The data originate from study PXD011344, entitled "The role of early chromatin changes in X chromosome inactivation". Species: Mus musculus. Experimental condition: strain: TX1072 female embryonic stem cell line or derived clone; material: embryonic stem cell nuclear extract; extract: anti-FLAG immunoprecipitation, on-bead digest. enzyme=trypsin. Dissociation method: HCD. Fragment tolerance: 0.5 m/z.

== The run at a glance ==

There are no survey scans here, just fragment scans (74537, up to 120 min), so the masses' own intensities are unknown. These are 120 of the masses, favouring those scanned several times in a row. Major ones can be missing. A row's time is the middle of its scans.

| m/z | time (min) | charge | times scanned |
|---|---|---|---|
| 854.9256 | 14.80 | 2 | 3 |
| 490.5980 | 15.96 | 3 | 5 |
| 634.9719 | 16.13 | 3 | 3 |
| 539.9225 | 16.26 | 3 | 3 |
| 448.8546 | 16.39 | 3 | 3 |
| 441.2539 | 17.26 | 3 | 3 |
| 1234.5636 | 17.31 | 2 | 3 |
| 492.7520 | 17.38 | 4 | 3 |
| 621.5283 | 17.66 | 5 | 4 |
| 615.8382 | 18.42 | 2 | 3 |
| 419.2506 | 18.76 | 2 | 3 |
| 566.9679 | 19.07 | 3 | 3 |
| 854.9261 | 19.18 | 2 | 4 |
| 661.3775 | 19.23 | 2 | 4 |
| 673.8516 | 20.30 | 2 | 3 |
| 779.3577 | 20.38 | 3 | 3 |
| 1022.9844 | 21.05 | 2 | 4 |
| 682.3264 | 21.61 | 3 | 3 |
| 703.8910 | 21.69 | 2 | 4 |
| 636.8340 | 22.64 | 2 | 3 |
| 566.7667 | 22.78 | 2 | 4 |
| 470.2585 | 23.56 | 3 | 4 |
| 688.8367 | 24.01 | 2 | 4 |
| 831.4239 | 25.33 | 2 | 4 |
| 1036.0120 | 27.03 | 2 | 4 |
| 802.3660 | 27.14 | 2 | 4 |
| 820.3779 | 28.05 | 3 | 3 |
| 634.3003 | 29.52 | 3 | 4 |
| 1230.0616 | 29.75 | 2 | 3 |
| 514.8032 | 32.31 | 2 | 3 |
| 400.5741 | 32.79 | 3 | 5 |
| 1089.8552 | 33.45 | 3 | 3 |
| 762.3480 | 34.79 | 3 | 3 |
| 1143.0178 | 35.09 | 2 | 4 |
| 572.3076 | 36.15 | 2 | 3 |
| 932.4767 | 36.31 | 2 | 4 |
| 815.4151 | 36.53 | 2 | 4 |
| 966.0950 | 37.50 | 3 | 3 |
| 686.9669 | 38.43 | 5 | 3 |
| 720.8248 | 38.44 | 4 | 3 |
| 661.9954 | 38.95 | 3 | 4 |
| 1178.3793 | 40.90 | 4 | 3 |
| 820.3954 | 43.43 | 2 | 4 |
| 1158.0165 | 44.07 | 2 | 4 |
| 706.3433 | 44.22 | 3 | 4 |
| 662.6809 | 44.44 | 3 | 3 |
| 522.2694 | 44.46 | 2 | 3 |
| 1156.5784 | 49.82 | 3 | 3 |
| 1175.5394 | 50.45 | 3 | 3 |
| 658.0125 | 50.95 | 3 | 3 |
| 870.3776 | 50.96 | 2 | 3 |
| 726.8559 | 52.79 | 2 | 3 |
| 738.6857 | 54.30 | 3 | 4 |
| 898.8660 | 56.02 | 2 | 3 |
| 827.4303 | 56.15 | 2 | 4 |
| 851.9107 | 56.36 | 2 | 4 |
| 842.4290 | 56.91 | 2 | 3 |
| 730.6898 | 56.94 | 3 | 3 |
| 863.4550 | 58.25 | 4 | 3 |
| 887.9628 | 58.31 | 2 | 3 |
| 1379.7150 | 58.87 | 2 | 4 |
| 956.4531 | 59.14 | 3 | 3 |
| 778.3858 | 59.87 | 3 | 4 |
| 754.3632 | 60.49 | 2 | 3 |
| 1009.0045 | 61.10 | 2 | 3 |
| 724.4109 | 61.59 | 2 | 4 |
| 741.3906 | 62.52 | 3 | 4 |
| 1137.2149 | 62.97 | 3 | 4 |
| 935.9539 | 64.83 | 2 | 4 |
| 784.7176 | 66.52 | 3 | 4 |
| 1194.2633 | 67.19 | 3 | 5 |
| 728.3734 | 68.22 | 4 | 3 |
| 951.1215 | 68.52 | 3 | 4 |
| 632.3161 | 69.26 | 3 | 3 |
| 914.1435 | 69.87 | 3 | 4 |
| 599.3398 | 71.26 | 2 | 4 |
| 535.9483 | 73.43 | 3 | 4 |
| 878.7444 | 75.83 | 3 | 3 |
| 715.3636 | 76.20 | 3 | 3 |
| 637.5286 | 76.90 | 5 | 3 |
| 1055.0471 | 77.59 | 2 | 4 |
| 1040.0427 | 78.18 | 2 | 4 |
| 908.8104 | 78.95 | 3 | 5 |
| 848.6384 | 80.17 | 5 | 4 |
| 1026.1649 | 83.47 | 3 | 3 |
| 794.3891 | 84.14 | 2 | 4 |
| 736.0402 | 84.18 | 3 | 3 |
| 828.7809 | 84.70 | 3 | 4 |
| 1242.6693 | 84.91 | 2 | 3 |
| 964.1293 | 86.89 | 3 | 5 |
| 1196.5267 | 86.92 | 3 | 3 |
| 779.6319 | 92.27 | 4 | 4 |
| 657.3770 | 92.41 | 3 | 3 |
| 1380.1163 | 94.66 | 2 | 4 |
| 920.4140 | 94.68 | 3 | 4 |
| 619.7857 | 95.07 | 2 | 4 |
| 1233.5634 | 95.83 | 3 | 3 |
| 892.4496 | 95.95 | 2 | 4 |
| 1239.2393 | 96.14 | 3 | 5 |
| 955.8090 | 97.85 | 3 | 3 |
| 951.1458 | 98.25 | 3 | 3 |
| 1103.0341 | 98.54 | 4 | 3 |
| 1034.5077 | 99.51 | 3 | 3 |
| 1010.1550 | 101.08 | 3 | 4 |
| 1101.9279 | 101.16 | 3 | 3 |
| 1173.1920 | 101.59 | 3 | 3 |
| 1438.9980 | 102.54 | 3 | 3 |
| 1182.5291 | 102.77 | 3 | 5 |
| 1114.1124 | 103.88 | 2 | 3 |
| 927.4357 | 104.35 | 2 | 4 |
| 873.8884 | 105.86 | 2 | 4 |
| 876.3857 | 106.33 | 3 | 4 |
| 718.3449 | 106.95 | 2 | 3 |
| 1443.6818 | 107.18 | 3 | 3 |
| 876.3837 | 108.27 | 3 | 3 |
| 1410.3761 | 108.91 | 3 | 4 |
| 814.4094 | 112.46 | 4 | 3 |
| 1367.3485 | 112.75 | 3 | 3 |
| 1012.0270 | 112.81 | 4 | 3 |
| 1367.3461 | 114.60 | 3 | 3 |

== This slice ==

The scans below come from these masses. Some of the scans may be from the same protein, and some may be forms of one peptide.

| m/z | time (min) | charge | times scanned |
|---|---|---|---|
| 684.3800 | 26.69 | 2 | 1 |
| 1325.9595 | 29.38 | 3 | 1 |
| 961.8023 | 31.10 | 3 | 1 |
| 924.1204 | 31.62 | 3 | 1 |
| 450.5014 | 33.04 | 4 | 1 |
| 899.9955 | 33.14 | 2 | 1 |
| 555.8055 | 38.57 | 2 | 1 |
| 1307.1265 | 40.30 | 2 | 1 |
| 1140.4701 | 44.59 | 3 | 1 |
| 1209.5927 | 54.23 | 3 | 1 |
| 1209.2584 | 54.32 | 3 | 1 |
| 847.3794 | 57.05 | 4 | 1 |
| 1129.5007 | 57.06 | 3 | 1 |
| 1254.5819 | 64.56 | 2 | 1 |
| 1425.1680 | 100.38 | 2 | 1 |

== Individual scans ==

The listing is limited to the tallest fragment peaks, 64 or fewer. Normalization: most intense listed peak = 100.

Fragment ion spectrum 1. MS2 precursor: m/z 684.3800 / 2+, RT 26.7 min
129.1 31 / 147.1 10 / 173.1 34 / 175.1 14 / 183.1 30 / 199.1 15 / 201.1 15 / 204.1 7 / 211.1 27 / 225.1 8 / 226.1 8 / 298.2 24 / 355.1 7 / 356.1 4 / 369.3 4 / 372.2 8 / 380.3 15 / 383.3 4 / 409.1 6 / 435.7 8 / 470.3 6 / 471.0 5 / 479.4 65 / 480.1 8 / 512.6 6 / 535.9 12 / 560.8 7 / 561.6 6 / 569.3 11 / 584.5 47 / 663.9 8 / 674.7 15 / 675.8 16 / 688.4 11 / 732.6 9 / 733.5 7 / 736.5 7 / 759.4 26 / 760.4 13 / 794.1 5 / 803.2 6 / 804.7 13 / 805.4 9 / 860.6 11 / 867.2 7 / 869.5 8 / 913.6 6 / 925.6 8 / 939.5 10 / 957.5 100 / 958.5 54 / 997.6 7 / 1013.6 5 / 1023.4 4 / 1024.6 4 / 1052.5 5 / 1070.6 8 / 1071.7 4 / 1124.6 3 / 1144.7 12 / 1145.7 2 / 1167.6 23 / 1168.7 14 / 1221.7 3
Peaks accounted for: 175.1 is y1, 759.4 is y6, 380.3 is y6++, 860.6 is y7, 957.5 is y8, 479.4 is y8++, 1070.6 is y9, 535.9 is y9++, 1167.6 is y10, 584.5 is y10++, 201.1 is b2, 298.2 is b3, 939.5 is y8-H2O, 470.3 is y8-H2O++, 1052.5 is y9-H2O, 183.1 is b2-H2O, 688.4 is b7-H2O, 173.1 is a2, 383.3 is a4, 760.4 is y6 iso1, 958.5 is y8 iso1, 1071.7 is y9 iso1, 1168.7 is y10 iso1
Suggested sequence: SLPLPTPEEKTR (99%)
Source protein: NHS-like protein 1 (Nhsl1, Q8CAF4)

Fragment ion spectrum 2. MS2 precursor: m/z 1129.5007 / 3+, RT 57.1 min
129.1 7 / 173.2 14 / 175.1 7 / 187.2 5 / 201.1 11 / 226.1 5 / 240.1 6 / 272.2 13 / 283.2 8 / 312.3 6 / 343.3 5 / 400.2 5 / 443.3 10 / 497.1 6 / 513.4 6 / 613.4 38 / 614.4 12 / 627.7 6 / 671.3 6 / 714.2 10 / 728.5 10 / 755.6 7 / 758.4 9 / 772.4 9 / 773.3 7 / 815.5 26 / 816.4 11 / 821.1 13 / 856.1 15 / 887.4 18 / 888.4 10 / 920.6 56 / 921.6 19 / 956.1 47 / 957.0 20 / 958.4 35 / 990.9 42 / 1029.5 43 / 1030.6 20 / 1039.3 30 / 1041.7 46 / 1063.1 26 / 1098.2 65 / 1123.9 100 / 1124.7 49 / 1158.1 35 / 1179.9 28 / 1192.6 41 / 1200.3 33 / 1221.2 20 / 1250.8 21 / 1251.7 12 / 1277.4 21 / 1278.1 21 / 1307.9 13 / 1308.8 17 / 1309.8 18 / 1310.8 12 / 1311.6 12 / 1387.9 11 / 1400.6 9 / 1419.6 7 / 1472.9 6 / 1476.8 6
Peaks accounted for: 175.1 is y1, 272.2 is y2, 443.3 is y4, 613.4 is y6, 728.5 is y7, 815.5 is y8, 1029.5 is y10, 1192.6 is y11, 1419.6 is y13, 1476.8 is y14, 958.4 is y18++, 1250.8 is y23++, 1063.1 is y29+++, 201.1 is b2, 772.4 is b7, 887.4 is b8, 856.1 is b15++, 920.6 is b16++, 956.1 is b17++, 1041.7 is b19++, 1098.2 is b20++, 1179.9 is b21++, 1387.9 is b25++, 1039.3 is b29+++, 1221.2 is b22-H2O++, 173.2 is a2, 1123.9 is p-H2O+++, 614.4 is y6 iso1, 816.4 is y8 iso1, 888.4 is b8 iso1, 1030.6 is y10 iso1
Suggested sequence: SLCSEDHDGYYTTTHEAGNLYTLSDGLGNPR (99%)
Source protein: NHS-like protein 1 (Nhsl1, Q8CAF4)

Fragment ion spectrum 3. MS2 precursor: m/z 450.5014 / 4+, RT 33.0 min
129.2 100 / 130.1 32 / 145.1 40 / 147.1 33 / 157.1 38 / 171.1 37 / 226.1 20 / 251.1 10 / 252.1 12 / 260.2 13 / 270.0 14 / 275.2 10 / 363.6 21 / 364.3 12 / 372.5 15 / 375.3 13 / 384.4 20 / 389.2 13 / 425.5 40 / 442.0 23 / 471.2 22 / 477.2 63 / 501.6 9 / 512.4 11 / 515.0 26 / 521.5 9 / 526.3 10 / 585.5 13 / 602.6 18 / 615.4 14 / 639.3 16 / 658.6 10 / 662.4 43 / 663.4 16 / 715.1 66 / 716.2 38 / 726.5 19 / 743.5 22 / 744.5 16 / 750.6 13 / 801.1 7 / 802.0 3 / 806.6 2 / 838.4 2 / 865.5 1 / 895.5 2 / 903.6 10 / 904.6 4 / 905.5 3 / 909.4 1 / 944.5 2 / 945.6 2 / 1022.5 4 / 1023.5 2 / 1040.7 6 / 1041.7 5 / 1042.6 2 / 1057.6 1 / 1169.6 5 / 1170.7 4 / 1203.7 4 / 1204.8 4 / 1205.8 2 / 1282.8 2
Peaks accounted for: 147.1 is y1, 260.2 is y2, 662.4 is y6, 903.6 is y8, 1040.7 is y9, 1203.7 is y10, 602.6 is y10++, 715.1 is y12++, 477.2 is y12+++, 750.6 is y13++, 801.1 is y14++, 129.2 is y1-H2O, 389.2 is y3-H2O, 1022.5 is y9-H2O, 171.1 is a2, 663.4 is y6 iso1, 904.6 is y8 iso1, 1023.5 is y9-H2O iso1, 1041.7 is y9 iso1
Suggested sequence: TPTAPQYHLKPSAFLK (99%)
Source protein: NHS-like protein 1 (Nhsl1, Q8CAF4)

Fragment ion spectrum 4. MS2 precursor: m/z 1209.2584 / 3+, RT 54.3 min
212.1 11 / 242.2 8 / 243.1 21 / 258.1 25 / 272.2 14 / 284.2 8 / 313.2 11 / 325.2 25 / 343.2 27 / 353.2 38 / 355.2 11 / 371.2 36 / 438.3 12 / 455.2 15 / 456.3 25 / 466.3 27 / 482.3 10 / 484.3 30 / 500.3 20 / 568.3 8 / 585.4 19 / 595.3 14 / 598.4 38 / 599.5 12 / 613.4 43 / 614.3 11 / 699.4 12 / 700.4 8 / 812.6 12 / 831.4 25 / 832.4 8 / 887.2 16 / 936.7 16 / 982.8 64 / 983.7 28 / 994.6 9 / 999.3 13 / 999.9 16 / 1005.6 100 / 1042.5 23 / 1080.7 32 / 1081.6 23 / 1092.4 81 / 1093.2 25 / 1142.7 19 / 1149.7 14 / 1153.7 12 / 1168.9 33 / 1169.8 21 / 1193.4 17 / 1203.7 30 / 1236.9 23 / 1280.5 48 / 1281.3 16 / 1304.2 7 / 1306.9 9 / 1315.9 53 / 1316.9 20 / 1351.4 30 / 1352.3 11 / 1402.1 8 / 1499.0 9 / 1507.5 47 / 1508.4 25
Peaks accounted for: 272.2 is y2, 598.4 is y5, 699.4 is y6, 812.6 is y7, 887.2 is y16++, 936.7 is y17++, 1092.4 is y20++, 1149.7 is y21++, 1193.4 is y22++, 1236.9 is y23++, 1280.5 is y24++, 1315.9 is y25++, 1351.4 is y26++, 1402.1 is y27++, 1507.5 is y29++, 1005.6 is y29+++, 1142.7 is y33+++, 258.1 is b3, 371.2 is b4, 484.3 is b5, 613.4 is b6, 353.2 is b4-H2O, 466.3 is b5-H2O, 595.3 is b6-H2O, 343.2 is a4, 585.4 is a6, 456.3 is a5 or y8++, 599.5 is y5 iso1, 614.3 is b6 iso1
Suggested sequence: EAGLLEPNTAASSSDPVDVSKEEGSDEVLTPTKPR (99%)
Source protein: NHS-like protein 1 (Nhsl1, Q8CAF4)

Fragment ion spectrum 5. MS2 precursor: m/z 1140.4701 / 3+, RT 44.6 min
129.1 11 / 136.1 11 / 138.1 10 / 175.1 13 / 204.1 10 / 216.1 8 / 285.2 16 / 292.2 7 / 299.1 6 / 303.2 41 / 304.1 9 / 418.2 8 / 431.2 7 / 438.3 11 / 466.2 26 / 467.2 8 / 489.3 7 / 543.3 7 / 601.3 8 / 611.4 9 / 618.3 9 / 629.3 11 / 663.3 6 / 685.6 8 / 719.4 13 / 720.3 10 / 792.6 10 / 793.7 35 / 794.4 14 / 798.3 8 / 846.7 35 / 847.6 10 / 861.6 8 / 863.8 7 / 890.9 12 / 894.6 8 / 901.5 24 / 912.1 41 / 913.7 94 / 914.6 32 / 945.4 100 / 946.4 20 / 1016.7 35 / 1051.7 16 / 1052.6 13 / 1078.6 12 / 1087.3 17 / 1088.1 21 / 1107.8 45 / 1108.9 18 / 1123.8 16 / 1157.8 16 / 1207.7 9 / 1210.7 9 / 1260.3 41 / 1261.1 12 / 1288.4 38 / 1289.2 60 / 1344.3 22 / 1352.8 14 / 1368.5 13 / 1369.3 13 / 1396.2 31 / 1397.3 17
Peaks accounted for: 418.2 is y3, 489.3 is y4, 618.3 is y5, 719.4 is y6, 1207.7 is y10, 1016.7 is y18++, 1087.3 is y20++, 1260.3 is y23++, 1288.4 is y24++, 1352.8 is y25++, 1396.2 is y26++, 175.1 is b2, 466.2 is b4, 629.3 is b5, 129.1 is y1-H2O, 611.4 is b5-H2O, 438.3 is a4, 285.2 is b3-H2O or y2-H2O, 303.2 is y2 or b3, 1078.6 is y9 or y20-H2O++, 136.1 is immonium Y, 467.2 is b4 iso1
Suggested sequence: SSQYYSQGPTFAAGSSPCDDYQ(deam)DEDTEADRK (60%) / SSQYYSQGPTFAAGSSPCDDYQDEDTEADRK via the M+1 peak (20%)
The 1 Da shift has two readings: isotope or deamidation.
Source protein: NHS-like protein 1 (Nhsl1, Q8CAF4), if the peptide is right

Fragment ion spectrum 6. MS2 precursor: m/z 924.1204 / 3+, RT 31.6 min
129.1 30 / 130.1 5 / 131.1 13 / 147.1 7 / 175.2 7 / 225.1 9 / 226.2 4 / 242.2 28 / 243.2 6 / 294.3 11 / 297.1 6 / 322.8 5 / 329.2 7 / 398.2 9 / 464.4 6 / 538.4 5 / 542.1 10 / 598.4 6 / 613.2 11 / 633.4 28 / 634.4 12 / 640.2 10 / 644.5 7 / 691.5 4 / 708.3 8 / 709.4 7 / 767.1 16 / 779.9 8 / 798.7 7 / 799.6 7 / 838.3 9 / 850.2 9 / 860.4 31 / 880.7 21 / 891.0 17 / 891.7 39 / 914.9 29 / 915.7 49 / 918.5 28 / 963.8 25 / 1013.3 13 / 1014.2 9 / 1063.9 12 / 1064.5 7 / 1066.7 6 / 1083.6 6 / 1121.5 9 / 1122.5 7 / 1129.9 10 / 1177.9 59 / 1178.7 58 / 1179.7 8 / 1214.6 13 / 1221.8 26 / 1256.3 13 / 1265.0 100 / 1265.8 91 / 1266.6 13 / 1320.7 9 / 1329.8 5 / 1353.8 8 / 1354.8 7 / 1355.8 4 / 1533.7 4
Peaks accounted for: 175.2 is y1, 613.2 is y11++, 963.8 is y18++, 1013.3 is y19++, 1064.5 is y20++, 1129.9 is y21++, 1177.9 is y22++, 1221.8 is y23++, 1265.0 is y24++, 242.2 is b2, 329.2 is b3, 644.5 is b6, 1256.3 is y24-H2O++, 225.1 is b2-NH3, 398.2 is b4-H2O, 918.5 is p-H2O+++
Suggested sequence: IQSSPMTVISEGEGEPAEPADN(deam)KARR (50%) / IQSSPMTVISEGEGEPAEPADNKARR via the M+1 peak (40%)
The 1 Da shift has two readings: isotope or deamidation.
Source protein: NHS-like protein 1 (Nhsl1, Q8CAF4)

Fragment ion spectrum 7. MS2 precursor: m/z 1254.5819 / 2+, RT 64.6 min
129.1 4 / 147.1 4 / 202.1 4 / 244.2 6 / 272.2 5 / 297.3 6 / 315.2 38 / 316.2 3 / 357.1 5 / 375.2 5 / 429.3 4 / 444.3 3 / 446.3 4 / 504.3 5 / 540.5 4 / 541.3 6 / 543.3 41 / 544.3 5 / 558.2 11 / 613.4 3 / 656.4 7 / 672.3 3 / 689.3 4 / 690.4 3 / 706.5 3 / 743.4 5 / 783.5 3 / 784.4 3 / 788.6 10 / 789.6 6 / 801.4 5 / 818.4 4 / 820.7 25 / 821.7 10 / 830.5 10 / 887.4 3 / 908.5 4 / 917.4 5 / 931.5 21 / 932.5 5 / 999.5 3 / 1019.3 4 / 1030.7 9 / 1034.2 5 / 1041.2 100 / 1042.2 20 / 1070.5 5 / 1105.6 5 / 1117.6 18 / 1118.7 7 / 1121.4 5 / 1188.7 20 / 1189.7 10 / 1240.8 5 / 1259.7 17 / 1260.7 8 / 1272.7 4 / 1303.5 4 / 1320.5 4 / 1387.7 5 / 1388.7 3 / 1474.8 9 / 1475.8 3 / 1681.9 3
Peaks accounted for: 147.1 is y1, 446.3 is y4, 543.3 is y5, 656.4 is y6, 743.4 is y7, 830.5 is y8, 931.5 is y9, 1030.7 is y10, 1117.6 is y11, 1188.7 is y12, 1259.7 is y13, 1387.7 is y14, 1474.8 is y15, 202.1 is b2, 558.2 is b5, 689.3 is b6, 818.4 is b7, 1121.4 is b10, 1320.5 is b12, 129.1 is y1-H2O, 541.3 is b5-NH3, 672.3 is b6-NH3, 801.4 is b7-NH3, 887.4 is b8-H2O, 1303.5 is b12-NH3, 315.2 is y3 or b3, 544.3 is y5 iso1, 932.5 is y9 iso1, 1118.7 is y11 iso1, 1189.7 is y12 iso1, 1260.7 is y13 iso1, 1388.7 is y14 iso1, 1475.8 is y15 iso1
Suggested sequence: NSINEMESESQAASVTSSLPMPAK (99%)
Source protein: NHS-like protein 1 (Nhsl1, Q8CAF4)

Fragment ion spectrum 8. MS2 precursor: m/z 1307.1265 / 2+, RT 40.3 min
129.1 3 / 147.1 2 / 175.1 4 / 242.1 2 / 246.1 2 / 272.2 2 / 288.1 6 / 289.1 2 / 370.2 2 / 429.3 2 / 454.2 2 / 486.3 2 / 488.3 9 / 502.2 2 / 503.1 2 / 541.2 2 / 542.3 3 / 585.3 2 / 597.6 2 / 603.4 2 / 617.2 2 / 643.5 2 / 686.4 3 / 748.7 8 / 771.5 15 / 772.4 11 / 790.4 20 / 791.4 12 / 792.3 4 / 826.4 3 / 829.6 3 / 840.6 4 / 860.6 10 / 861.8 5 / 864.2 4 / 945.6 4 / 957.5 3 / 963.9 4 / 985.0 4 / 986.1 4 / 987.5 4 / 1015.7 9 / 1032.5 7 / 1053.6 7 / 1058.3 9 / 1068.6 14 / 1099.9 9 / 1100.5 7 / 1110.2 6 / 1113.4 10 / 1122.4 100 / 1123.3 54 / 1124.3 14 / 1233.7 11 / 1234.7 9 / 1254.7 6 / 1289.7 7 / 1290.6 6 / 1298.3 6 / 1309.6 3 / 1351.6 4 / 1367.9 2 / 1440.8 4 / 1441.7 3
Peaks accounted for: 175.1 is y1, 246.1 is y2, 488.3 is y4, 603.4 is y5, 771.5 is y7, 1068.6 is y10, 1254.7 is y12, 1440.8 is y14, 1099.9 is y21++, 242.1 is b2, 957.5 is b9, 585.3 is y5-H2O, 826.4 is b8-H2O, 1298.3 is p-H2O++, 1441.7 is y14 iso1
Suggested sequence: IQSSPMTVISEGEGEPAEPADNKAR (90%)
Source protein: NHS-like protein 1 (Nhsl1, Q8CAF4)

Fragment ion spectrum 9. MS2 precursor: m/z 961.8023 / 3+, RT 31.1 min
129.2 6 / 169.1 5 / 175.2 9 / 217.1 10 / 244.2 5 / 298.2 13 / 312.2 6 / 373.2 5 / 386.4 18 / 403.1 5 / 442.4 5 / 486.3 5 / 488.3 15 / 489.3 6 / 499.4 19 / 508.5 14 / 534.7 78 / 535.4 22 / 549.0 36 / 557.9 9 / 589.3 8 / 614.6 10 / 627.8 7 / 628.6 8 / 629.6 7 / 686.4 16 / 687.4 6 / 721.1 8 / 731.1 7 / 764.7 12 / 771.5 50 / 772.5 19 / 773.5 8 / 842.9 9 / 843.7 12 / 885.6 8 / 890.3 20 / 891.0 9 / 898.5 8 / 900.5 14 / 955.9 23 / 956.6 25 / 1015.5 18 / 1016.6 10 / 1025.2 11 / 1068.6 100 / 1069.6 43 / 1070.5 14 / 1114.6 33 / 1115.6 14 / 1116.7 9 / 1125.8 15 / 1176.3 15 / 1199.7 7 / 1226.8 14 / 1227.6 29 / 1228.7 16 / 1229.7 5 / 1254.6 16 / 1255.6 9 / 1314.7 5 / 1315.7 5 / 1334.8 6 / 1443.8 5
Compared with scan 8, the neutral mass is about 270.15 Da heavier. Shared peaks include that scan's y1, y4, y7, y10 and y12. Shifted by that mass: scan 8's b9 to 1227.6 (b11 here).
Peaks accounted for: 175.2 is y1, 488.3 is y4, 771.5 is y7, 386.4 is y7++, 900.5 is y8, 486.3 is y9++, 1068.6 is y10, 534.7 is y10++, 1254.6 is y12, 627.8 is y12++, 721.1 is y14++, 885.6 is y17++, 686.4 is b6, 1015.5 is b9, 508.5 is b9++, 1114.6 is b10, 557.9 is b10++, 1227.6 is b11, 614.6 is b11++, 1314.7 is b12, 1443.8 is b13, 549.0 is b10-H2O++, 1199.7 is a11, 955.9 is p-H2O+++, 489.3 is y4 iso1, 687.4 is b6 iso1, 772.5 is y7 iso1, 1016.6 is b9 iso1, 1069.6 is y10 iso1, 1115.6 is b10 iso1, 1228.7 is b11 iso1, 1315.7 is b12 iso1
Suggested sequence: NRIQSSPMTVISEGEGEPAEPADNKAR (99%)
Source protein: NHS-like protein 1 (Nhsl1, Q8CAF4)

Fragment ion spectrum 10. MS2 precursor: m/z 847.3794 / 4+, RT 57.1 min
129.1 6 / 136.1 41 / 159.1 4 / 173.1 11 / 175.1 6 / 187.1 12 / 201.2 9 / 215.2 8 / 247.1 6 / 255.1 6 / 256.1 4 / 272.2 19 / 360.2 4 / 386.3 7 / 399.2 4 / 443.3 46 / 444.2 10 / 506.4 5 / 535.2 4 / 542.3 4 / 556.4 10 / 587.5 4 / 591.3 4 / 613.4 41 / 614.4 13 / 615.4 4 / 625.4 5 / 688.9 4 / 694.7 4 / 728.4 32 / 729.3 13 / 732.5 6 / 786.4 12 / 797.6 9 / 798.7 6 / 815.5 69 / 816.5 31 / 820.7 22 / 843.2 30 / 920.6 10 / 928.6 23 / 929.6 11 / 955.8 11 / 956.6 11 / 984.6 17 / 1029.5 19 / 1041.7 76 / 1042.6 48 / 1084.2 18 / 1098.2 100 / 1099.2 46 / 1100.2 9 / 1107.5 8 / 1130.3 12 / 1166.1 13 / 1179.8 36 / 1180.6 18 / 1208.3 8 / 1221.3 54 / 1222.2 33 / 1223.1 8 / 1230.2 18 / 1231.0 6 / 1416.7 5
Same neutral mass as scan 2, at another charge and at about the same time. Shared peaks include that scan's b21++, y1, y2, y4, y6, y7, y8 and y10.
Peaks accounted for: 175.1 is y1, 272.2 is y2, 386.3 is y3, 443.3 is y4, 556.4 is y5, 613.4 is y6, 728.4 is y7, 815.5 is y8, 928.6 is y9, 1029.5 is y10, 201.2 is b2, 1107.5 is b10, 920.6 is b16++, 955.8 is b17++, 984.6 is b18++, 1041.7 is b19++, 1098.2 is b20++, 1179.8 is b21++, 1230.2 is b22++, 820.7 is b22+++, 255.1 is y2-NH3, 1221.3 is b22-H2O++, 173.1 is a2, 843.2 is p-H2O++++, 136.1 is immonium Y, 614.4 is y6 iso1, 729.3 is y7 iso1, 816.5 is y8 iso1, 929.6 is y9 iso1
Suggested sequence: SLCSEDHDGYYTTTHEAGNLYTLSDGLGNPR (99%)
Source protein: NHS-like protein 1 (Nhsl1, Q8CAF4)

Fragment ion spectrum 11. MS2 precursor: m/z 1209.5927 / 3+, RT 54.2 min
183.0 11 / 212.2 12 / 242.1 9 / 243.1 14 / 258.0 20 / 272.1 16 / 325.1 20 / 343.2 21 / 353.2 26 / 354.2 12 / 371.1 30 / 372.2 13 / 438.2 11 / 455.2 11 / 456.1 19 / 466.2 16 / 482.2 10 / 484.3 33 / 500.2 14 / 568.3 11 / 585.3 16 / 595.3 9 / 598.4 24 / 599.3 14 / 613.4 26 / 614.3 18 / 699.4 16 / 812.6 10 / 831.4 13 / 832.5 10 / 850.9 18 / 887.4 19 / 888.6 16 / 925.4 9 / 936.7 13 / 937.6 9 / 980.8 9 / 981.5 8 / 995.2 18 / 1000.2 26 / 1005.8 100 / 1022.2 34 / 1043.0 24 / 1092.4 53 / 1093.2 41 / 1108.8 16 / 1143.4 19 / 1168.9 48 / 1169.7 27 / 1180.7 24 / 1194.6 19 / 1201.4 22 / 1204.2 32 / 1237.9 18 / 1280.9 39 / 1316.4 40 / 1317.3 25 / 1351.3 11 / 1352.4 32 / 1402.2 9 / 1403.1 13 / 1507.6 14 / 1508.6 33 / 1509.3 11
Peaks accounted for: none
Suggested sequence: unknown

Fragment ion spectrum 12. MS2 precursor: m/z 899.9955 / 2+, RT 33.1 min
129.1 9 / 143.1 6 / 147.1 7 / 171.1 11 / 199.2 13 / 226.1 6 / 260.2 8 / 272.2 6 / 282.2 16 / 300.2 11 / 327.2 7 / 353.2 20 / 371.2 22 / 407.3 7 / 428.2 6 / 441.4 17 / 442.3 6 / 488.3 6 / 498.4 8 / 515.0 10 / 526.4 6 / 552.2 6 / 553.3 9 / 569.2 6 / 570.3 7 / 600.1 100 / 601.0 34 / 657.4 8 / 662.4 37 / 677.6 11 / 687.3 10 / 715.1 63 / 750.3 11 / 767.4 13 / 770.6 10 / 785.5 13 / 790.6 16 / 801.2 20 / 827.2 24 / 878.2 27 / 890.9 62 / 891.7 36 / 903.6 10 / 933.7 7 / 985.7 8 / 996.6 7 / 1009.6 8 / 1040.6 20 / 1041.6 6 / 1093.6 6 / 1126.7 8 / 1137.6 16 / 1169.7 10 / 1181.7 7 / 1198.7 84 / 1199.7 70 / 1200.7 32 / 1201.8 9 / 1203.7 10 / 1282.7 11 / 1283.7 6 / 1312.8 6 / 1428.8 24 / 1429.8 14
The same neutral mass as scan 3, at another charge and at about the same time. Shared peaks include that scan's y2, y6, y8, y9, y10, y12++, y13++ and y14++.
Peaks accounted for: 147.1 is y1, 260.2 is y2, 407.3 is y3, 662.4 is y6, 790.6 is y7, 903.6 is y8, 1040.6 is y9, 1203.7 is y10, 1428.8 is y12, 715.1 is y12++, 750.3 is y13++, 801.2 is y14++, 199.2 is b2, 300.2 is b3, 371.2 is b4, 1009.6 is b9, 1137.6 is b10, 770.6 is b14++, 827.2 is b15++, 129.1 is y1-H2O, 657.4 is y11-H2O++, 282.2 is b3-H2O, 353.2 is b4-H2O, 171.1 is a2, 272.2 is a3, 890.9 is p-H2O++, 1041.6 is y9 iso1, 1429.8 is y12 iso1
Suggested sequence: TPTAPQYHLKPSAFLK (99%)
Source protein: NHS-like protein 1 (Nhsl1, Q8CAF4)

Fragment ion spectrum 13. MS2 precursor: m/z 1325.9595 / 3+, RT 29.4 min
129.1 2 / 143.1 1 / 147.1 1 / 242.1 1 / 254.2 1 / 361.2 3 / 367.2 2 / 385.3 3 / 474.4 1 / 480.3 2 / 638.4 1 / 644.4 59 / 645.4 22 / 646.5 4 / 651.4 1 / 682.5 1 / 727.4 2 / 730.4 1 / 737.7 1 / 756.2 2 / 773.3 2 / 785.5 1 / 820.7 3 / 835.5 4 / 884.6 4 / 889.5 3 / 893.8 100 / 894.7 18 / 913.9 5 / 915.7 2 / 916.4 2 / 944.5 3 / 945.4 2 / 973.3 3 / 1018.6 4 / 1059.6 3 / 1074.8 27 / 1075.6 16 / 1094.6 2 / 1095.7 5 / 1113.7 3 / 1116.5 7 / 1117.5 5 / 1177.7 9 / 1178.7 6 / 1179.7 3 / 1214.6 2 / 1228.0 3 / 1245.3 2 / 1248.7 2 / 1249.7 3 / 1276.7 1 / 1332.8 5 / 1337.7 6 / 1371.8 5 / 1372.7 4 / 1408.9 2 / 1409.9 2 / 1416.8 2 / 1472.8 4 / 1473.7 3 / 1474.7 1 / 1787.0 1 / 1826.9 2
Peaks accounted for: none
Suggested sequence: unidentified

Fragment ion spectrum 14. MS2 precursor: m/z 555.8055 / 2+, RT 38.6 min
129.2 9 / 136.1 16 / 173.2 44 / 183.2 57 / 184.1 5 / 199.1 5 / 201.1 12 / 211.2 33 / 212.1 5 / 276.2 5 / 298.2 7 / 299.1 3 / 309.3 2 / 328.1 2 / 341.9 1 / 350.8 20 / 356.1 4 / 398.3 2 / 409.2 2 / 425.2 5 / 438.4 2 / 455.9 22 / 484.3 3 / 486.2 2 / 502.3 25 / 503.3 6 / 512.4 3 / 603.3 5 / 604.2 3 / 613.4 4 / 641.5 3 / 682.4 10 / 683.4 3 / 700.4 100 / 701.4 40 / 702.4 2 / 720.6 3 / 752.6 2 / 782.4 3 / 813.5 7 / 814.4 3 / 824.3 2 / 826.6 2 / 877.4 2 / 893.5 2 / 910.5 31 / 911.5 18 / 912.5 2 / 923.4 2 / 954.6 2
Against scan 1, this peptide measures about 257.15 Da lighter. Shared peaks include scan 1's b2 and b3. Moved by the same mass, divided by the ion's charge: that scan's y6 to 502.3 (y4 here), y7 to 603.3 (y5 here), y8 to 700.4 (y6 here), y8++ to 350.8 (y6++ here), y9 to 813.5 (y7 here).
Peaks accounted for: 276.2 is y2, 502.3 is y4, 603.3 is y5, 700.4 is y6, 350.8 is y6++, 813.5 is y7, 910.5 is y8, 455.9 is y8++, 512.4 is y9++, 201.1 is b2, 298.2 is b3, 129.2 is y1-H2O, 484.3 is y4-H2O, 682.4 is y6-H2O, 893.5 is y8-NH3, 183.2 is b2-H2O, 173.2 is a2, 503.3 is y4 iso1, 701.4 is y6 iso1, 814.4 is y7 iso1, 911.5 is y8 iso1
Suggested sequence: SLPLPTPEEK (99%)
Source protein: NHS-like protein 1 (Nhsl1, Q8CAF4)

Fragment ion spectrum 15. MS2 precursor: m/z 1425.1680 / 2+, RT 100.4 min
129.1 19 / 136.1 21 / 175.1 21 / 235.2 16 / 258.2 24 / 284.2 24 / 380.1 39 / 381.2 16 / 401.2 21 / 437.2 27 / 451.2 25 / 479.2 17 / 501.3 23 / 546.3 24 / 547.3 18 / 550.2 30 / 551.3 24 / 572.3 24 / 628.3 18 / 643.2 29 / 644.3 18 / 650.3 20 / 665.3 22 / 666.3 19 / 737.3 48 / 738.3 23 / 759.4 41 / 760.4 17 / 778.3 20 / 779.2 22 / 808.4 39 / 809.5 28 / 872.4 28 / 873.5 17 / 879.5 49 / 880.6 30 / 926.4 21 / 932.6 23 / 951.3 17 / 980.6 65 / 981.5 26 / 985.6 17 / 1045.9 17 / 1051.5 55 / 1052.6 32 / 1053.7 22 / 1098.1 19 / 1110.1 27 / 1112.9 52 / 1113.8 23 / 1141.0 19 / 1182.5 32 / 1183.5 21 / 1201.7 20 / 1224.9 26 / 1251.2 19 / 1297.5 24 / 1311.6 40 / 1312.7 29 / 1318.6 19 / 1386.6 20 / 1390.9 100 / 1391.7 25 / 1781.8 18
Peaks accounted for: none
Suggested sequence: no peptide assigned

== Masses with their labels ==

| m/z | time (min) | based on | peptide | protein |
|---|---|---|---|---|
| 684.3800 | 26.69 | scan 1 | SLPLPTPEEKTR | Nhsl1 |
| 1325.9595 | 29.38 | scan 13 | not assigned | - |
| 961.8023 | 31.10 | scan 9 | NRIQSSPMTVISEGEGEPAEPADNKAR | Nhsl1 |
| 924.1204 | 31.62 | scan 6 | IQSSPMTVISEGEGEPAEPADN(deam)KARR (uncertain) | Nhsl1 |
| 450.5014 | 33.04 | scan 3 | TPTAPQYHLKPSAFLK | Nhsl1 |
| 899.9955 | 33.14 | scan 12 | TPTAPQYHLKPSAFLK | Nhsl1 |
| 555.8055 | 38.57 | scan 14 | SLPLPTPEEK | Nhsl1 |
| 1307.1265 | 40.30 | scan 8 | IQSSPMTVISEGEGEPAEPADNKAR | Nhsl1 |
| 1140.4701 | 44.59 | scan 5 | SSQYYSQGPTFAAGSSPCDDYQ(deam)DEDTEADRK (uncertain) | Nhsl1, if the peptide is right |
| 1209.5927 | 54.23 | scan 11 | not assigned | - |
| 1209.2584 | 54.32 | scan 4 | EAGLLEPNTAASSSDPVDVSKEEGSDEVLTPTKPR | Nhsl1 |
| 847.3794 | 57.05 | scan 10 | SLCSEDHDGYYTTTHEAGNLYTLSDGLGNPR | Nhsl1 |
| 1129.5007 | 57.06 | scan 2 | SLCSEDHDGYYTTTHEAGNLYTLSDGLGNPR | Nhsl1 |
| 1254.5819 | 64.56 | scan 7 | NSINEMESESQAASVTSSLPMPAK | Nhsl1 |
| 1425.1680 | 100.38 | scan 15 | not assigned | - |

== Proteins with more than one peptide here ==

- Scans 1, 2, 3, 4, 6, 7, 8, 9, 10, 12 and 14: 9 peptides of NHS-like protein 1 (Nhsl1, Q8CAF4). These scans cover residues 197-208, 597-627, 1096-1111, 1114-1137, 1308-1342 and 1506-1533 of its 1587 residues. Scan 5 may belong here too.